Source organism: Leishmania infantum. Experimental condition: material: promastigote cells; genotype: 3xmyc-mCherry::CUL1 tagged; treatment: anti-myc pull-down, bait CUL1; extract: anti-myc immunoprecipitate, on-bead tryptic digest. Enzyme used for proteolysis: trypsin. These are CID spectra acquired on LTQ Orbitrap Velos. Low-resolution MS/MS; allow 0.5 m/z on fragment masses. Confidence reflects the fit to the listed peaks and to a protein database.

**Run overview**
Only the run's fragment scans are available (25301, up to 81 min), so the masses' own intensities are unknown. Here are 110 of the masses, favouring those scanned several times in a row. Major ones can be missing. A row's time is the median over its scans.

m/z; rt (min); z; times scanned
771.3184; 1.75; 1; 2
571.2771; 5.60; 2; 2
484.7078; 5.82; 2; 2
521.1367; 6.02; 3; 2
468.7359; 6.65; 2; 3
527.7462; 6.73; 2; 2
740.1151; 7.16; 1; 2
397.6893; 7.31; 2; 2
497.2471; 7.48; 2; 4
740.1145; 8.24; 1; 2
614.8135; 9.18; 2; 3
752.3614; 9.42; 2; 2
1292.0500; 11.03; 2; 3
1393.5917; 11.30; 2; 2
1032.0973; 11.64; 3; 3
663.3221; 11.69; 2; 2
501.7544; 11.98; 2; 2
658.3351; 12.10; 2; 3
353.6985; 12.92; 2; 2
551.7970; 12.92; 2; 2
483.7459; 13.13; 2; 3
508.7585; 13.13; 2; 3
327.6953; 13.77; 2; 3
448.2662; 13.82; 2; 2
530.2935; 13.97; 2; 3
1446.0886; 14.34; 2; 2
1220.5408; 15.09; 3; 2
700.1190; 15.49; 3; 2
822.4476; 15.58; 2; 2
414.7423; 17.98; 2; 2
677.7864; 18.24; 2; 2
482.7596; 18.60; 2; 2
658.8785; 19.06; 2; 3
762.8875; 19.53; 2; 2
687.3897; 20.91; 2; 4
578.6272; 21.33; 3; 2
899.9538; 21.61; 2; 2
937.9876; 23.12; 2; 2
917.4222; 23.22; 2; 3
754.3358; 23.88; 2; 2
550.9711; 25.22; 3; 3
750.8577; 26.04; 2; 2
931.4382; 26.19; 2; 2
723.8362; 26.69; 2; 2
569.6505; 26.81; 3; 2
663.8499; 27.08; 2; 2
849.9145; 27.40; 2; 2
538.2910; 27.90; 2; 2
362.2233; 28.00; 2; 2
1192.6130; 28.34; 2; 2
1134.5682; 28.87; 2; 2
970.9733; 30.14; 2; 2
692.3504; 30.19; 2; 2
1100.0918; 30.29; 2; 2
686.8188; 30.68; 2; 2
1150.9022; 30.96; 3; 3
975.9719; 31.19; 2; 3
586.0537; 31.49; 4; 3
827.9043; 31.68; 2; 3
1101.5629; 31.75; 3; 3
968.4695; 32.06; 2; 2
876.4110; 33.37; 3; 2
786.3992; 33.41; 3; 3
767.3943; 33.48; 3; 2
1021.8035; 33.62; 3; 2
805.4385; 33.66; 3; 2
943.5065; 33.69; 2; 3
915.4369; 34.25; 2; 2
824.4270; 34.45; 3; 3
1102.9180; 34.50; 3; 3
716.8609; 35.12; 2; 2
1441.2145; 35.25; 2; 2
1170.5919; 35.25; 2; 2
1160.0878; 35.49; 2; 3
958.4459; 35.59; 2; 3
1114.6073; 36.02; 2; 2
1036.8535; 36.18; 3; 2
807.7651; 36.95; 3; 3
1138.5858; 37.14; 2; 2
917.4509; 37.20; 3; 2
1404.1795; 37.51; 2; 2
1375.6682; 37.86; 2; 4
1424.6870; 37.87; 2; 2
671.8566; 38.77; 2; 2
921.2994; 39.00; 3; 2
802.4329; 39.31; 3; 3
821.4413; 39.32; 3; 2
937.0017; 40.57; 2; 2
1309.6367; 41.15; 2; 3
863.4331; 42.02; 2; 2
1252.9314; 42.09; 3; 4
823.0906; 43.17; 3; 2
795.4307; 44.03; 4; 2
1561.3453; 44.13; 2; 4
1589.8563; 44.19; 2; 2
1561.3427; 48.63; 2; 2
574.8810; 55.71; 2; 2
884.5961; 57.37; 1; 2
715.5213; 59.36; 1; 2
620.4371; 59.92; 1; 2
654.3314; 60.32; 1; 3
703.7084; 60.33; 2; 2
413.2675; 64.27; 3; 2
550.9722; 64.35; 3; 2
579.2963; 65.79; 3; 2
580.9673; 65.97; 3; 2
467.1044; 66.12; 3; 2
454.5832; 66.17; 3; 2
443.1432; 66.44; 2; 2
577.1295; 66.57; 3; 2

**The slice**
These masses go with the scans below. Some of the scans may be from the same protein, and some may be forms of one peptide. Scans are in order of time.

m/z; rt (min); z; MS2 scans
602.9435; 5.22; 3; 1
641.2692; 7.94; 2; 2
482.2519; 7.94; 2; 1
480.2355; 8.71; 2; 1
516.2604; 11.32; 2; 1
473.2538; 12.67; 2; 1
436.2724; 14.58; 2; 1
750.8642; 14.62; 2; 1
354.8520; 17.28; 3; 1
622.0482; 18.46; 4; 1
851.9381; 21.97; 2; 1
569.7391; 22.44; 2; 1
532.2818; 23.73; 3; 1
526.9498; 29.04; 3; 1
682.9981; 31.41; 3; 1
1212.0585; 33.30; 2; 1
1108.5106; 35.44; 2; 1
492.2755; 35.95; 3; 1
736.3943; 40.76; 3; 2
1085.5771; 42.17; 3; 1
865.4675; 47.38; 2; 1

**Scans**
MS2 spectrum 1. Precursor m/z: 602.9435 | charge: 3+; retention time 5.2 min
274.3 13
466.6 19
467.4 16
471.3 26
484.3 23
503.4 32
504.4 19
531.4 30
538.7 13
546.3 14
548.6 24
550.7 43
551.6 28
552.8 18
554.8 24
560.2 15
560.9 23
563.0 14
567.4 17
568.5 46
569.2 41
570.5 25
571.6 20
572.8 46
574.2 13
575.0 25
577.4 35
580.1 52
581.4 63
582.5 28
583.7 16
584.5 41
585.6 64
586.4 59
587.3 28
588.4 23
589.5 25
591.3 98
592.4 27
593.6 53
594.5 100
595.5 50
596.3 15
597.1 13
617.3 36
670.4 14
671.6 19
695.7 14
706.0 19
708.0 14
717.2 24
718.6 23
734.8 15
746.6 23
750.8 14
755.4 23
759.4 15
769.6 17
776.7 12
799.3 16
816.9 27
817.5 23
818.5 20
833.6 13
Identified fragments:
mz,ion
274.3,y2
466.6,b10^2 or y8^2
503.4,y4
531.4,b11^2
617.3,y5
746.6,y6
816.9,b16^2
Likeliest peptide: KGTDAETDGGEENQTVR
Conf.: 75%
Runners-up: another sequence or form (prob. 25%)
Source protein: Guanine nucleotide-binding protein-like 3 N-terminal domain-containing protein (LINJ_19_0230, A4HY46), if the peptide is right

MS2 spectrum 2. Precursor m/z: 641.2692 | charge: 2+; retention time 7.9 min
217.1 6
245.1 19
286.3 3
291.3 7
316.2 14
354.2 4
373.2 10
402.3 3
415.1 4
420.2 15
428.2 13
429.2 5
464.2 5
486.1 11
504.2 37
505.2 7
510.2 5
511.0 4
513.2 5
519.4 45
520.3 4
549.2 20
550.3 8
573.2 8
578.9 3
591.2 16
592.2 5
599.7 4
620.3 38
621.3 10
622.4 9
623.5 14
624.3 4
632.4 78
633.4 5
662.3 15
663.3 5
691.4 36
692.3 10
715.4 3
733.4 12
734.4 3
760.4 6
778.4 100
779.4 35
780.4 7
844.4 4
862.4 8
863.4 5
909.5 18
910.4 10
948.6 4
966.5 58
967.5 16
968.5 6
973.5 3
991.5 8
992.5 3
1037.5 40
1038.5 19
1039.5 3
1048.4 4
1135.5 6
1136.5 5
Identified fragments:
mz,ion
245.1,b2
291.3,y3
316.2,b3
373.2,b4
402.3,y4-H2O
420.2,y4
486.1,b5-H2O
504.2,b5
505.2,b5 isotope
519.4,y11^2
549.2,y5
550.3,y5 isotope
573.2,b6-H2O
591.2,b6
592.2,b6 isotope
620.3,y6
621.3,y6 isotope
632.4,prec-H2O^2
662.3,b7
663.3,b7 isotope
691.4,y7
692.3,y7 isotope
715.4,b8-H2O
733.4,b8
734.4,b8 isotope
760.4,y8-H2O
778.4,y8
779.4,y8 isotope
844.4,b9-H2O
862.4,b9
863.4,b9 isotope
909.5,y9
910.4,y9 isotope
966.5,y10
967.5,y10 isotope
973.5,b10-H2O
991.5,b10
992.5,b10 isotope
1037.5,y11
1038.5,y11 isotope
1048.4,b11
1135.5,b12
1136.5,b12 isotope
Likeliest peptide: DEAGMSAAEEGSK
Conf.: 99%
Runners-up: none
Source protein: Ring-box_protein_1_-_putative (LINF_210005300, A0A6L0XC55)

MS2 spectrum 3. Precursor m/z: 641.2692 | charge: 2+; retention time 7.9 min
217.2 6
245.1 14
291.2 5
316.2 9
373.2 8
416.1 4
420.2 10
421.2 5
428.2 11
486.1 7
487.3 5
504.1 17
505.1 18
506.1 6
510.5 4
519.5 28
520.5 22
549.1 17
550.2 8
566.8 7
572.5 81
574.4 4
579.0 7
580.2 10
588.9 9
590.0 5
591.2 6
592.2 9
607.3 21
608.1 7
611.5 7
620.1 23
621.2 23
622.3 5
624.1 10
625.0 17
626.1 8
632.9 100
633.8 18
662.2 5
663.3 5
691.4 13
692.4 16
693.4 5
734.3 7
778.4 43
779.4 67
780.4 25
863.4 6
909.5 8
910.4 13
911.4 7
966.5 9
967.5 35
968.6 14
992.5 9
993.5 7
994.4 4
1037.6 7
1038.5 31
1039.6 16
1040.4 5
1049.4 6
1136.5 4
The same precursor as scan 2 and at about the same time. The peaks in common include scan 2's y5, y6, y7, y8, y9, y10, y11 and y11^2.
Identified fragments:
mz,ion
245.1,b2
291.2,y3
316.2,b3
373.2,b4
420.2,y4
486.1,b5-H2O
504.1,b5
519.5,y11^2
549.1,y5
591.2,b6
620.1,y6
662.2,b7
691.4,y7
778.4,y8
909.5,y9
966.5,y10
1037.6,y11
Likeliest peptide: DEAGMSAAEEGSK
Conf.: 99%
Runners-up: none
Source protein: Ring-box_protein_1_-_putative (LINF_210005300, A0A6L0XC55)

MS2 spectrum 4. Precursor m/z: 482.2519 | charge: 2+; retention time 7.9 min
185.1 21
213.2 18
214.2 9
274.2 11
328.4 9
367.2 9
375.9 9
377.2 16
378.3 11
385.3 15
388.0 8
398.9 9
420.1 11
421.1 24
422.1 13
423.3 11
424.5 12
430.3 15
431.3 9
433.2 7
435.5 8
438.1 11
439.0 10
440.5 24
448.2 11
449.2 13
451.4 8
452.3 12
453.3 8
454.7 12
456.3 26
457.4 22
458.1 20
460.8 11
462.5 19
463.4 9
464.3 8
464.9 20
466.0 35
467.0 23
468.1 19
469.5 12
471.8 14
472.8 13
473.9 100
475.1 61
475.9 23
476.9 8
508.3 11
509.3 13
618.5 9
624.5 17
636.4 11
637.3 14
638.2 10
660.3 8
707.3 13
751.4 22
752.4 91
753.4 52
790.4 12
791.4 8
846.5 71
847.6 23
Identified fragments:
mz,ion
185.1,a2
213.2,b2
274.2,y2
367.2,b4-H2O
433.2,y8^2
456.3,b5
508.3,y4
636.4,y6
751.4,y7
Likeliest peptide: VIDGASM(ox)VR
Conf.: 99%
Runners-up: none
Source protein: Dihydrolipoamide acetyltransferase component of pyruvate dehydrogenase complex (LINF_050006700, A0A6L0WHQ2)

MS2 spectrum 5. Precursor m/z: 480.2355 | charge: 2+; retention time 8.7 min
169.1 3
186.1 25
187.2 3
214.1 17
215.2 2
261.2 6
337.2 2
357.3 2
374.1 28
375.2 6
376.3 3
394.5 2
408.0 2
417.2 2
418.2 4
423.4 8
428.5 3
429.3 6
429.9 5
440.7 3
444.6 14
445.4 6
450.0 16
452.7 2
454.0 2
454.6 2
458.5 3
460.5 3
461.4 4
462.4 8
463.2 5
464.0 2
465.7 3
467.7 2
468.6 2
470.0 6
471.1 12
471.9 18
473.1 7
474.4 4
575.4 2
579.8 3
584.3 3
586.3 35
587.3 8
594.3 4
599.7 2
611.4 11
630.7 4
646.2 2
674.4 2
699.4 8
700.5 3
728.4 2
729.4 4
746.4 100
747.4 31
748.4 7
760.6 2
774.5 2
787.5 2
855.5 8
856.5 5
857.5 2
Identified fragments:
mz,ion
186.1,a2
214.1,b2
261.2,y2
374.1,b3
375.2,b3 isotope
423.4,y7^2
584.3,b5
586.3,y5
587.3,y5 isotope
699.4,b6
700.5,b6 isotope
729.4,y6-NH3
746.4,y6
747.4,y6 isotope
Likeliest peptide: NVC(cam)PLDNK
Conf.: 99%
Runners-up: none
Source protein: Ring-box_protein_1_-_putative (LINF_210005300, A0A6L0XC55)

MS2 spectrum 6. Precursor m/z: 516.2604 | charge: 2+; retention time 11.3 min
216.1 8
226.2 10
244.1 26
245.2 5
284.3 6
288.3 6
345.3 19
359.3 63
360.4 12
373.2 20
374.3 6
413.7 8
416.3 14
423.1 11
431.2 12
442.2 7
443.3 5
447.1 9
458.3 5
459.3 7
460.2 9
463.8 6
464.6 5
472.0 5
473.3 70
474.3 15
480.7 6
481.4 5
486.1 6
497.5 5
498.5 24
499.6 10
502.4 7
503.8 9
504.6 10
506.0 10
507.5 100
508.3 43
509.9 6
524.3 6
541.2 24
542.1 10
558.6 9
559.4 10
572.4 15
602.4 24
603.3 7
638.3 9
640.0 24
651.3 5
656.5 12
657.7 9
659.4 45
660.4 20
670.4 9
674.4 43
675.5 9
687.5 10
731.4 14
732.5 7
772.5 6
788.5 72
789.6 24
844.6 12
Identified fragments:
mz,ion
216.1,a2
226.2,b2-H2O
244.1,b2
288.3,y2
345.3,y3
373.2,b3
374.3,b3 isotope
416.3,y4
442.2,b4-H2O
459.3,y9^2
460.2,b4
473.3,y5
474.3,y5 isotope
507.5,prec-H2O^2
572.4,y6
659.4,y7
660.4,y7 isotope
670.4,b7-NH3
687.5,b7
788.5,y8
789.6,y8 isotope
Likeliest peptide: NEESVGAGLR
Conf.: 99%
Runners-up: none
Source protein: 9,11-endoperoxide prostaglandin H2 reductase (LINF_310029700, A0A6L0XW33)

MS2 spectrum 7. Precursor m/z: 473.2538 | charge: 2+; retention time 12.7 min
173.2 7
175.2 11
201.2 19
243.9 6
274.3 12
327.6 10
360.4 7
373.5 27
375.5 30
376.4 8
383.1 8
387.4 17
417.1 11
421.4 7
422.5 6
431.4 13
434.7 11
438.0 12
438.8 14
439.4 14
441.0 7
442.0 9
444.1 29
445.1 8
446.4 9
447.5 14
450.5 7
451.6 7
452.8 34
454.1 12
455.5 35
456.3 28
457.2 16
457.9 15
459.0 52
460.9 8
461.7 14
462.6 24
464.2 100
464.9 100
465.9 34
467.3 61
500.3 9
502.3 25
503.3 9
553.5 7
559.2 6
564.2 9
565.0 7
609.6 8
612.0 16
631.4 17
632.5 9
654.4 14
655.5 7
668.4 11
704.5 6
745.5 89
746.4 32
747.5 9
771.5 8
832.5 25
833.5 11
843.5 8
Identified fragments:
mz,ion
173.2,a2
175.2,y1
201.2,b2
274.3,y2
373.5,y6^2
387.4,y3
464.2,prec-H2O^2
502.3,y4
503.3,y4 isotope
559.2,b5
631.4,y5
632.5,y5 isotope
654.4,b6-H2O
655.5,b6-H2O isotope
745.5,y6
746.4,y6 isotope
771.5,b7
832.5,y7
833.5,y7 isotope
Likeliest peptide: LSNEDLVR
Conf.: 99%
Runners-up: none
Source protein: Alanine--tRNA ligase (LINF_220021600, A0A6L0XDT5)

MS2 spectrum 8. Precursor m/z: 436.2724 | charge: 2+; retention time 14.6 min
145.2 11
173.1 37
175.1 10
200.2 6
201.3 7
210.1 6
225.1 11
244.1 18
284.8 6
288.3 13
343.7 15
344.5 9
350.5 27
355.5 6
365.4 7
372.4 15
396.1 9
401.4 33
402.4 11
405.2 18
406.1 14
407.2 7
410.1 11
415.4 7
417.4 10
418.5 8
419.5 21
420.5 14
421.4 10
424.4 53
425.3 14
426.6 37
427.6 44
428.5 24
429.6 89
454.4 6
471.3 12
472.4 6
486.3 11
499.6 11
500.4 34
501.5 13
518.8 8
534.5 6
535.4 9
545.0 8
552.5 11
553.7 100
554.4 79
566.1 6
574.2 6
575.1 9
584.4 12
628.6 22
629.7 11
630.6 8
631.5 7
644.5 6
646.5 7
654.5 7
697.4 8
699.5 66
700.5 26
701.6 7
Identified fragments:
mz,ion
145.2,a2
173.1,b2
175.1,y1
244.1,b3
288.3,y2
350.5,y6^2
372.4,b4
401.4,y3
402.4,y3 isotope
427.6,prec-H2O^2
454.4,b5-NH3
471.3,b5
500.4,y4
501.5,y4 isotope
584.4,b6
628.6,y5
629.7,y5 isotope
697.4,b7
699.5,y6
700.5,y6 isotope
Likeliest peptide: TAAQVILR
Conf.: 99%
Runners-up: none
Source protein: 9,11-endoperoxide prostaglandin H2 reductase (LINF_310029700, A0A6L0XW33)

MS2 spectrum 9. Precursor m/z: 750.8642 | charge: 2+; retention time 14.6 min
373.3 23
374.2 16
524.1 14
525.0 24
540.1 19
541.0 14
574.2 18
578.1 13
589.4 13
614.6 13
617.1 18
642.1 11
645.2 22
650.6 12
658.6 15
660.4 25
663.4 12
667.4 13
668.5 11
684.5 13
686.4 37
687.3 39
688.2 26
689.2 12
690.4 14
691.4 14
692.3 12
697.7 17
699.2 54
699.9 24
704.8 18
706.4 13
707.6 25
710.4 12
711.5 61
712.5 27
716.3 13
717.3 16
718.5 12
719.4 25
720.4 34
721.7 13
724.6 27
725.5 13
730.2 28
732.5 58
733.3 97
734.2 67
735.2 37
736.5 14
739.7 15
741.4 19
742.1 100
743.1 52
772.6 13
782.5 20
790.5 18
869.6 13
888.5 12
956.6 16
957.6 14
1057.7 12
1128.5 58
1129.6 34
Identified fragments:
mz,ion
373.3,y3 or b3
711.5,y6
712.5,y6 isotope
719.4,b7
742.1,prec-H2O^2
782.5,y7
790.5,b8
869.6,y8
956.6,y9
1057.7,y10
1128.5,b11 or y11
Likeliest peptide: DEQATSSAPQLPEK
Conf.: 99%
Runners-up: none
Source protein: Serine/threonine-protein phosphatase (LINF_050005900, A0A6L0WS74)

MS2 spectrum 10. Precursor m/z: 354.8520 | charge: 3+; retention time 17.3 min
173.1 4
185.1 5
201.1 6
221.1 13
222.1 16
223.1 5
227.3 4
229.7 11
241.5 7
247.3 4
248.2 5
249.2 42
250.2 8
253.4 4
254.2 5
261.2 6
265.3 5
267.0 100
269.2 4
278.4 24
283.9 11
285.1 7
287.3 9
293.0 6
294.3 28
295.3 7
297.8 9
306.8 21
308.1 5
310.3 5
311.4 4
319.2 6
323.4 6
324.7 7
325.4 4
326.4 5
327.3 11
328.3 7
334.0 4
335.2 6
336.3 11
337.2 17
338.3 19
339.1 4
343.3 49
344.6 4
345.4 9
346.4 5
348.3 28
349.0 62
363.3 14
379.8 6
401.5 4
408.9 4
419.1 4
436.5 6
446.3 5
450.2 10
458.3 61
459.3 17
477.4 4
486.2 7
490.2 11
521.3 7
Identified fragments:
mz,ion
294.3,y5^2
349.0,prec-H2O^3
458.3,y8^2
Likeliest peptide: M(ox)QLSQNVAR
Conf.: 70%
Runners-up: another sequence or form (prob. 30%)
Source protein: Hypothetical_protein_-_conserved (LINF_290009300, A0A6L0XIM5), if the peptide is right

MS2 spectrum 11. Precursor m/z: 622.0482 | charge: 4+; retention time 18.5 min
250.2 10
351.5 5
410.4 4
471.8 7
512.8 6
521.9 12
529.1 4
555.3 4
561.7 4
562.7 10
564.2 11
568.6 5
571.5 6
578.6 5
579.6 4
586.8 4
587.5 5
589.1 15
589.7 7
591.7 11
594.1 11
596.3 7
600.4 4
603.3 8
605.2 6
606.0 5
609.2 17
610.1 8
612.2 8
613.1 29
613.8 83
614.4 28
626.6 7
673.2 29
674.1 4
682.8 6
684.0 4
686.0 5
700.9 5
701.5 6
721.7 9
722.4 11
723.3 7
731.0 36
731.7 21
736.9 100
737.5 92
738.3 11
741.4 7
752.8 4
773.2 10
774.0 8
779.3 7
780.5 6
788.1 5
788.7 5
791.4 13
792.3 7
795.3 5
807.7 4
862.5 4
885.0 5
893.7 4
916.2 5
Identified fragments:
mz,ion
250.2,a2
521.9,b9^2
564.2,y4
673.2,y12^2
722.4,y13^2
736.9,y20^3
773.2,y14^2
791.4,y21^3
Likeliest peptide: NYGSRPEHTVTSSTGPLHWAC(cam)K
Conf.: 98%
Runners-up: none
Source protein: 40S_ribosomal_protein_S19-like_protein (LINF_290036400, A0A6L0XU52)

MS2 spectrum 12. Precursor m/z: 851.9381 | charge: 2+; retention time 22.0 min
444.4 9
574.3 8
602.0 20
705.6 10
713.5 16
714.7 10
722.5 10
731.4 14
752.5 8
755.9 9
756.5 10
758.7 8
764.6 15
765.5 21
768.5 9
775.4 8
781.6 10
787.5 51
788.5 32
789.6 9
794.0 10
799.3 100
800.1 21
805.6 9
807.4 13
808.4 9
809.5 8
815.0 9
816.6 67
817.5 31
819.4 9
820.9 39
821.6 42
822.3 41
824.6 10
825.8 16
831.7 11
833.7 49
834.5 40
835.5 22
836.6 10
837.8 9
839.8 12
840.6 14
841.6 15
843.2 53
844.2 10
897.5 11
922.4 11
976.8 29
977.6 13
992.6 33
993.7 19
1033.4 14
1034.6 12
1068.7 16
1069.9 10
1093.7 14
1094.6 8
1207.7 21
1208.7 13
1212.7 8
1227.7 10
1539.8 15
Identified fragments: no assignments
Likeliest peptide: not identified

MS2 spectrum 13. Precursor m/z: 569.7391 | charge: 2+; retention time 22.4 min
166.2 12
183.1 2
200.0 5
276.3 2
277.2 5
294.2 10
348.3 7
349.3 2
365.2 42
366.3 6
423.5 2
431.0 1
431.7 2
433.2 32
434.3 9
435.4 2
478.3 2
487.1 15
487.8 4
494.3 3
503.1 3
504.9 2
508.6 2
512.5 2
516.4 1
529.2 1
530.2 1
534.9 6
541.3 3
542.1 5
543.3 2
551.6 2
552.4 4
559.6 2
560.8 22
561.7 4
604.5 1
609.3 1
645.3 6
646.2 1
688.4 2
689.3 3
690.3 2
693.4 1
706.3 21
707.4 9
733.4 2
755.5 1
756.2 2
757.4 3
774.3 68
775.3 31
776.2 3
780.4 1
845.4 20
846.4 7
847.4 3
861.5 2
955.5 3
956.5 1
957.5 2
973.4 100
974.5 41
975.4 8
Identified fragments:
mz,ion
166.2,y1
277.2,y2-NH3
294.2,y2
365.2,y3
366.3,y3 isotope
433.2,b4
434.3,b4 isotope
494.3,y4
560.8,prec-H2O^2
645.3,b6
646.2,b6 isotope
689.3,y6-NH3
706.3,y6
707.4,y6 isotope
756.2,b7-H2O
774.3,b7
775.3,b7 isotope
845.4,b8
846.4,b8 isotope
955.5,b9-H2O
957.5,y9-H2O
973.4,b9
974.5,b9 isotope
975.4,y9
Likeliest peptide: YGPDPDEAQF
Conf.: 99%
Runners-up: none
Source protein: 9,11-endoperoxide prostaglandin H2 reductase (LINF_310029700, A0A6L0XW33)

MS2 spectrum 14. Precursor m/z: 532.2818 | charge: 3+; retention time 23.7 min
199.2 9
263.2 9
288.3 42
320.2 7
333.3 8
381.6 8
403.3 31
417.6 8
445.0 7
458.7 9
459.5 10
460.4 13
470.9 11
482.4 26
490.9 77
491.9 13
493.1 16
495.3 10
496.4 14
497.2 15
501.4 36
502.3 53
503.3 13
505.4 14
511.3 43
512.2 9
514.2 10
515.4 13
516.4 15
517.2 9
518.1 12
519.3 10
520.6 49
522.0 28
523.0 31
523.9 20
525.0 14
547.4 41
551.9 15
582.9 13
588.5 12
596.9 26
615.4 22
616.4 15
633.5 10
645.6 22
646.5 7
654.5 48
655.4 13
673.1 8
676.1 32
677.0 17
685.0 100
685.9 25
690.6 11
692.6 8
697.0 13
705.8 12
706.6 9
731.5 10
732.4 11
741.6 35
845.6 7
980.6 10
Identified fragments:
mz,ion
199.2,a2
288.3,y2
403.3,y3
490.9,b8^2
502.3,y4
547.4,b9^2
551.9,y9^2
596.9,b10^2
615.4,y5
654.5,b11^2
685.0,y11^2
741.6,y12^2
980.6,b8
Likeliest peptide: LLEHPENM(ox)LVDLR
Conf.: 99%
Runners-up: none
Source protein: Dihydrolipoamide acetyltransferase component of pyruvate dehydrogenase complex (LINF_050006700, A0A6L0WHQ2)

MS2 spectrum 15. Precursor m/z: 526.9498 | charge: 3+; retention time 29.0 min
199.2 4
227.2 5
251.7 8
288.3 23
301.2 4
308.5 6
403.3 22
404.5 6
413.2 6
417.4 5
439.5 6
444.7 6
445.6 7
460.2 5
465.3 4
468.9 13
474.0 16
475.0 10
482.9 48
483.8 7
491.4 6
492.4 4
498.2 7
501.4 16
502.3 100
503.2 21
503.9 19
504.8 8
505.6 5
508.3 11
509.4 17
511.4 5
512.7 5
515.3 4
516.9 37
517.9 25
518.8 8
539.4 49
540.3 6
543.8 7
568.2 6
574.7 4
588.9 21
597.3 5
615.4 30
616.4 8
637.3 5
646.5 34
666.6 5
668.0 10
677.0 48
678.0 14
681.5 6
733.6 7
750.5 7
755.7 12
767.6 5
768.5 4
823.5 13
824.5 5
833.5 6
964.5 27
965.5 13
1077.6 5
Relative to scan 14, the neutral mass is about 16.00 Da lighter. Shared peaks include scan 14's y2, y3, y4 and y5. Moved by the same mass, divided by the ion's charge: that scan's b8 to 964.5, b8^2 to 482.9, b9^2 to 539.4, b10^2 to 588.9, b11^2 to 646.5.
Identified fragments:
mz,ion
199.2,a2
227.2,b2
251.7,y4^2
288.3,y2
403.3,y3
404.5,y3 isotope
417.4,b7^2
465.3,a4
474.0,b8-H2O^2
482.9,b8^2
502.3,y4
503.2,y4 isotope
539.4,b9^2
543.8,y9^2
588.9,b10^2
597.3,y5-H2O
615.4,y5
616.4,y5 isotope
637.3,b11-H2O^2
646.5,b11^2
668.0,y11-H2O^2
677.0,y11^2
733.6,y12^2
833.5,b7
964.5,b8
965.5,b8 isotope
1077.6,b9
Likeliest peptide: LLEHPENMLVDLR
Conf.: 99%
Runners-up: none
Source protein: Dihydrolipoamide acetyltransferase component of pyruvate dehydrogenase complex (LINF_050006700, A0A6L0WHQ2)

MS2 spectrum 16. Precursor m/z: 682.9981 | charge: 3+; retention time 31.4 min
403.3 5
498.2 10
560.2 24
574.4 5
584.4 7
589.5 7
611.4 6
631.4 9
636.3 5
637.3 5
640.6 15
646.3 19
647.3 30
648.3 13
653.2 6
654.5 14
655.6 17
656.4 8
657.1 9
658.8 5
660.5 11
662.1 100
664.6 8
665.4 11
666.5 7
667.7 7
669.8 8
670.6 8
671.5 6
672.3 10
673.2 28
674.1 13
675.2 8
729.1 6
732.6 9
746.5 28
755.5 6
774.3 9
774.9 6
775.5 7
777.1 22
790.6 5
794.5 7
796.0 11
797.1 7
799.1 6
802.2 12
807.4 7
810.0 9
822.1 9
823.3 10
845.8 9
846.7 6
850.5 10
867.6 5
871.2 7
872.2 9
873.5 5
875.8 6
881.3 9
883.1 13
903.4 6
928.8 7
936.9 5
Identified fragments:
mz,ion
403.3,y3
498.2,b7
646.3,y5
774.3,y14^2
810.0,y15^2
822.1,b18^2
845.8,y16^2
850.5,y7
881.3,y17^2
Likeliest peptide: AAAAAAAPAAEAEEGFGWVER selected as M+2
Conf.: 90%
Runners-up: none
Source protein: Small ribosomal subunit protein uS2 (LinJ36.5570, A4IDS4)

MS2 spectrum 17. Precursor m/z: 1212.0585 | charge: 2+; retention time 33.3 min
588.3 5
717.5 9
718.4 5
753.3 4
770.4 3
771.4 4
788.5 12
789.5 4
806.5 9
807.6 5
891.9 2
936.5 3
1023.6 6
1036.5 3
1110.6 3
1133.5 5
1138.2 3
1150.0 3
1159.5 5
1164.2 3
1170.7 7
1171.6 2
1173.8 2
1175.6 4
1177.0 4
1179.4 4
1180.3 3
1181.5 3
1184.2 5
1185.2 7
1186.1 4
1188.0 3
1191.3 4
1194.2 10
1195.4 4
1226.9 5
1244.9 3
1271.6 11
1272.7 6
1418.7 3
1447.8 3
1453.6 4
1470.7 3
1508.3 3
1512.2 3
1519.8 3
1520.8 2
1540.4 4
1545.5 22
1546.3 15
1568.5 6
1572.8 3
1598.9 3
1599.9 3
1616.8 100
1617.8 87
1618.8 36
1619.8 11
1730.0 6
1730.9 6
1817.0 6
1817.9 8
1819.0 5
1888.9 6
Identified fragments:
mz,ion
588.3,b6-H2O
788.5,b8-H2O
806.5,b8
936.5,y7
1023.6,y8
1133.5,b11-H2O
1170.7,y9
1171.6,y9 isotope
1271.6,y10
1272.7,y10 isotope
1418.7,y11
1519.8,y12
1520.8,y12 isotope
1616.8,y13
1617.8,y13 isotope
1730.0,y14
1730.9,y14 isotope
1817.0,y15
Likeliest peptide: TM(ox)SQAASIPTFTFSEEC(cam)ELTR selected as M+1
Conf.: 99%
Runners-up: none
Source protein: Dihydrolipoamide acetyltransferase component of pyruvate dehydrogenase complex (LINF_050006700, A0A6L0WHQ2)

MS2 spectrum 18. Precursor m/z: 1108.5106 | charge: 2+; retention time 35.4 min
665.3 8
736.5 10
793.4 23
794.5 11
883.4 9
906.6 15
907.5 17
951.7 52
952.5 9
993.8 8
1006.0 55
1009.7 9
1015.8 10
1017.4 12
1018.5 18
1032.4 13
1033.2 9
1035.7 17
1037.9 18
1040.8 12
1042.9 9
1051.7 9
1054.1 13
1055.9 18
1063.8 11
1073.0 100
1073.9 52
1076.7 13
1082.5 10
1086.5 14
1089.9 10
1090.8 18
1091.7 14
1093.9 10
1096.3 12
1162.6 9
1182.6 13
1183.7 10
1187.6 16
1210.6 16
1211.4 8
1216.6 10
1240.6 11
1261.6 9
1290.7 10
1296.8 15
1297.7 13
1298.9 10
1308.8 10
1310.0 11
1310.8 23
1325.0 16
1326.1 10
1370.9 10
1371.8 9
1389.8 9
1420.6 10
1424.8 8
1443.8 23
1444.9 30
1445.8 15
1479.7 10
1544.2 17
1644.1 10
Identified fragments:
mz,ion
665.3,y5
736.5,y6
793.4,y7
794.5,y7 isotope
906.6,y8
1018.5,y9-NH3
1032.4,b9
1033.2,b9 isotope
1035.7,y9
1162.6,b10-NH3
1182.6,y10
1183.7,y10 isotope
1290.7,b11-H2O
1296.8,y11
1297.7,y11 isotope
1308.8,b11
1443.8,y12
Likeliest peptide: IEENADVFNFELGAEDVM(ox)R selected as M+2
Conf.: 90%
Runners-up: none
Source protein: 9,11-endoperoxide prostaglandin H2 reductase (LINF_310029700, A0A6L0XW33)

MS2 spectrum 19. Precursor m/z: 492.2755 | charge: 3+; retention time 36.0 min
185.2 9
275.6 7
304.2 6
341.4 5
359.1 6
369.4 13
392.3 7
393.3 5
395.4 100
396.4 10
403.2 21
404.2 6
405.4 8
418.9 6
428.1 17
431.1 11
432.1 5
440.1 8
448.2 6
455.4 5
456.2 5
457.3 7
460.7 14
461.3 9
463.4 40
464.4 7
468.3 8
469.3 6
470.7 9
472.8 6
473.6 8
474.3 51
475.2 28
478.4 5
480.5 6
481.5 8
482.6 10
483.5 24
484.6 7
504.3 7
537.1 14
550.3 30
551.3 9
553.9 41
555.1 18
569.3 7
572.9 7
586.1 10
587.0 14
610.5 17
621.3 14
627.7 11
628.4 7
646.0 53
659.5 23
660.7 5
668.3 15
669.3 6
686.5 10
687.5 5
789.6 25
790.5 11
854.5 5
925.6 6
Identified fragments:
mz,ion
185.2,b2
304.2,y2
369.4,b4
392.3,b8^2
395.4,y7^2
403.2,y3
404.2,y3 isotope
428.1,b9^2
460.7,y8^2
463.4,b10^2
468.3,b5
504.3,y9^2
537.1,b11^2
550.3,y4
551.3,y4 isotope
553.9,y10^2
610.5,y11^2
621.3,y5
646.0,y12^2
686.5,b7
687.5,b7 isotope
789.6,y7
790.5,y7 isotope
854.5,b9
925.6,b10
Likeliest peptide: ALAIVSMPAAFVER
Conf.: 99%
Runners-up: none
Source protein: Alanine--tRNA ligase (LINF_220021600, A0A6L0XDT5)

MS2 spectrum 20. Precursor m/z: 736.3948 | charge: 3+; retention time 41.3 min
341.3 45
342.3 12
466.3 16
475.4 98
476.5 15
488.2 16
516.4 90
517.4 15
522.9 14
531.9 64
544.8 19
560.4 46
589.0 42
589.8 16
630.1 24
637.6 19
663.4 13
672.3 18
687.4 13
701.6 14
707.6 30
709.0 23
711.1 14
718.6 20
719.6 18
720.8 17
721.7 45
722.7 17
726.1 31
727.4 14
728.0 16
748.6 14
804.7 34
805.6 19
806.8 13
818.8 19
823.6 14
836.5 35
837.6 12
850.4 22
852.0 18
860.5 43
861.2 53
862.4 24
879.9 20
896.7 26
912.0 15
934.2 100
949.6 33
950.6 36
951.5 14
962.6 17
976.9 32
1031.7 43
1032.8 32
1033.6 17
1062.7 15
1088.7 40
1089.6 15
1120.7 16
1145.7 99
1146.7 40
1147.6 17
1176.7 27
Identified fragments: no assignments
Likeliest peptide: unassigned

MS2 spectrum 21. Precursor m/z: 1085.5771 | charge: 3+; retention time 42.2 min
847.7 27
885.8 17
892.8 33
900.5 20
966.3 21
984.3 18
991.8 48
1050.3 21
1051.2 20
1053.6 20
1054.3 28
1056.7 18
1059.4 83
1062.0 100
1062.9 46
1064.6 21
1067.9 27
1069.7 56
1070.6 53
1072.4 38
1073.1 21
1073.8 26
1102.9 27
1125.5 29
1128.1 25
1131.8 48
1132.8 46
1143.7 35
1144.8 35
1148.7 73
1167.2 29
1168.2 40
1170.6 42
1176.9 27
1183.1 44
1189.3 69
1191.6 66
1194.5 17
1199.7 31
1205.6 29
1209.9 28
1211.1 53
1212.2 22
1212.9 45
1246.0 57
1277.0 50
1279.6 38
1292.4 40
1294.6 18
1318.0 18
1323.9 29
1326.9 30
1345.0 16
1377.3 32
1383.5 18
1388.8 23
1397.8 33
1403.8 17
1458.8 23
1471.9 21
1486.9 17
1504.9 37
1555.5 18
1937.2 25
Identified fragments:
mz,ion
892.8,y18^2
991.8,b19^2
1056.7,b20^2 or y11
1062.0,y21^2
1125.5,y12-H2O
1143.7,y12
1148.7,b22^2
1191.6,y23^2
1212.9,b24^2
1277.0,b25^2
1326.9,y26^2 or b26^2
1377.3,b27^2
1403.8,b28-H2O^2
1458.8,y14
Likeliest peptide: AMVTLSNGVQMPQLGLGVWQ(deam)SPAGEVTANAVK
Conf.: 40%
Runners-up: AMVTLSNGVQMPQLGLGVWQSPAGEVTANAVK selected as M+1 (prob. 5%); another sequence or form (prob. 55%)
A deamidated peptide is hard to tell from a heavier isotope of the unmodified one.
Source protein: 9,11-endoperoxide prostaglandin H2 reductase (LINF_310029700, A0A6L0XW33), if the peptide is right

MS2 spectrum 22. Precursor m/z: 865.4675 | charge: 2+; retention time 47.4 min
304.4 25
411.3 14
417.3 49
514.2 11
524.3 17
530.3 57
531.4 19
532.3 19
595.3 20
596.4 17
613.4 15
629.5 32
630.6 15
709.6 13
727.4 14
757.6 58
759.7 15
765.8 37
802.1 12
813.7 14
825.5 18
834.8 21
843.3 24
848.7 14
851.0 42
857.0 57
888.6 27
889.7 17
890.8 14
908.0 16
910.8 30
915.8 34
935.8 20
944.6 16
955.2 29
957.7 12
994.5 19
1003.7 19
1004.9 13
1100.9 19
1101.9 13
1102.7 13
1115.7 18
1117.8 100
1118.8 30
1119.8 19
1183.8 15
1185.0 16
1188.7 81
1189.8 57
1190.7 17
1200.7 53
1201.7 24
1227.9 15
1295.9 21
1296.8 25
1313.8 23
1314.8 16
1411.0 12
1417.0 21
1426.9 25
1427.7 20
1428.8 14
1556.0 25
Identified fragments:
mz,ion
304.4,y2
411.3,b4-H2O
417.3,y3
524.3,b5-H2O
530.3,y4
531.4,y4 isotope
613.4,b6
629.5,y5
630.6,y5 isotope
757.6,y6
765.8,y13^2
825.5,b8-NH3
888.6,y7
889.7,y7 isotope
1003.7,y8
1004.9,y8 isotope
1117.8,y9
1118.8,y9 isotope
1188.7,y10
1189.8,y10 isotope
1200.7,b11
1201.7,b11 isotope
1296.8,b12-NH3
1313.8,b12
1314.8,b12 isotope
1417.0,y12
1426.9,b13
1427.7,b13 isotope
1556.0,b14
Likeliest peptide: SILDIANDMQVLIER
Conf.: 99%
Runners-up: none
Source protein: Dihydrolipoamide acetyltransferase component of pyruvate dehydrogenase complex (LINF_050006700, A0A6L0WHQ2)

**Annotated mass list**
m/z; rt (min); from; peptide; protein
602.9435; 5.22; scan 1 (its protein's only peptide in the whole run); KGTDAETDGGEENQTVR (uncertain); Guanine nucleotide-binding protein-like 3 N-terminal domain-containing protein (A4HY46), if the peptide is right (rests on one peptide)
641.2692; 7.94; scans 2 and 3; DEAGMSAAEEGSK; Ring-box_protein_1_-_putative (A0A6L0XC55)
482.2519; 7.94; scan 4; VIDGASM(ox)VR; Dihydrolipoamide acetyltransferase component of pyruvate dehydrogenase complex (A0A6L0WHQ2)
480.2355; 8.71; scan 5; NVC(cam)PLDNK; Ring-box_protein_1_-_putative (A0A6L0XC55)
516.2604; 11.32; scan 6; NEESVGAGLR; 9,11-endoperoxide prostaglandin H2 reductase (A0A6L0XW33)
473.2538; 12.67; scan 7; LSNEDLVR; Alanine--tRNA ligase (A0A6L0XDT5)
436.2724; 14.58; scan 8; TAAQVILR; 9,11-endoperoxide prostaglandin H2 reductase (A0A6L0XW33)
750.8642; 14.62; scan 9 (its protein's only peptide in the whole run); DEQATSSAPQLPEK; Serine/threonine-protein phosphatase (A0A6L0WS74) (rests on one peptide)
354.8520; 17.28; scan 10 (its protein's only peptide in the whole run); M(ox)QLSQNVAR (uncertain); Hypothetical_protein_-_conserved (A0A6L0XIM5), if the peptide is right (rests on one peptide)
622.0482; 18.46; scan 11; NYGSRPEHTVTSSTGPLHWAC(cam)K; 40S_ribosomal_protein_S19-like_protein (A0A6L0XU52)
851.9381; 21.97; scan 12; unlabelled; -
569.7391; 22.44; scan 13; YGPDPDEAQF; 9,11-endoperoxide prostaglandin H2 reductase (A0A6L0XW33)
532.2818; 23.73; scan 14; LLEHPENM(ox)LVDLR; Dihydrolipoamide acetyltransferase component of pyruvate dehydrogenase complex (A0A6L0WHQ2)
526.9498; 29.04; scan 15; LLEHPENMLVDLR; Dihydrolipoamide acetyltransferase component of pyruvate dehydrogenase complex (A0A6L0WHQ2)
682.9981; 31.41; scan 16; AAAAAAAPAAEAEEGFGWVER selected as M+2; LinJ36.5570
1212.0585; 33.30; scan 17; TM(ox)SQAASIPTFTFSEEC(cam)ELTR selected as M+1; Dihydrolipoamide acetyltransferase component of pyruvate dehydrogenase complex (A0A6L0WHQ2)
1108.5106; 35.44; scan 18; IEENADVFNFELGAEDVM(ox)R selected as M+2; 9,11-endoperoxide prostaglandin H2 reductase (A0A6L0XW33)
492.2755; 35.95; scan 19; ALAIVSMPAAFVER; Alanine--tRNA ligase (A0A6L0XDT5)
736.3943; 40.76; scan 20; unlabelled; -
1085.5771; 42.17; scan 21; AMVTLSNGVQMPQLGLGVWQ(deam)SPAGEVTANAVK (only a guess); 9,11-endoperoxide prostaglandin H2 reductase (A0A6L0XW33), if the peptide is right
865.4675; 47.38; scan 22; SILDIANDMQVLIER; Dihydrolipoamide acetyltransferase component of pyruvate dehydrogenase complex (A0A6L0WHQ2)

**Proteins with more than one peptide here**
- Scans 2, 3 and 5: 2 peptides of Ring-box_protein_1_-_putative (LINF_210005300, A0A6L0XC55). These scans cover residues 5-17 and 90-97 of its 106 residues.
- Scans 4, 14, 15, 17 and 22: 4 peptides of Dihydrolipoamide acetyltransferase component of pyruvate dehydrogenase complex (LINF_050006700, A0A6L0WHQ2). These scans cover residues 258-278, 361-375, 449-457 and 465-477 of its 477 residues.
- Scans 6, 8, 13 and 18: 4 peptides of 9,11-endoperoxide prostaglandin H2 reductase (LINF_310029700, A0A6L0XW33). These scans cover residues 56-65, 221-228, 247-265 and 275-284 of its 284 residues. Scan 21 may belong here too.
- Scans 7 and 19: 2 peptides of Alanine--tRNA ligase (LINF_220021600, A0A6L0XDT5). These scans cover residues 648-655 and 900-913 of its 962 residues.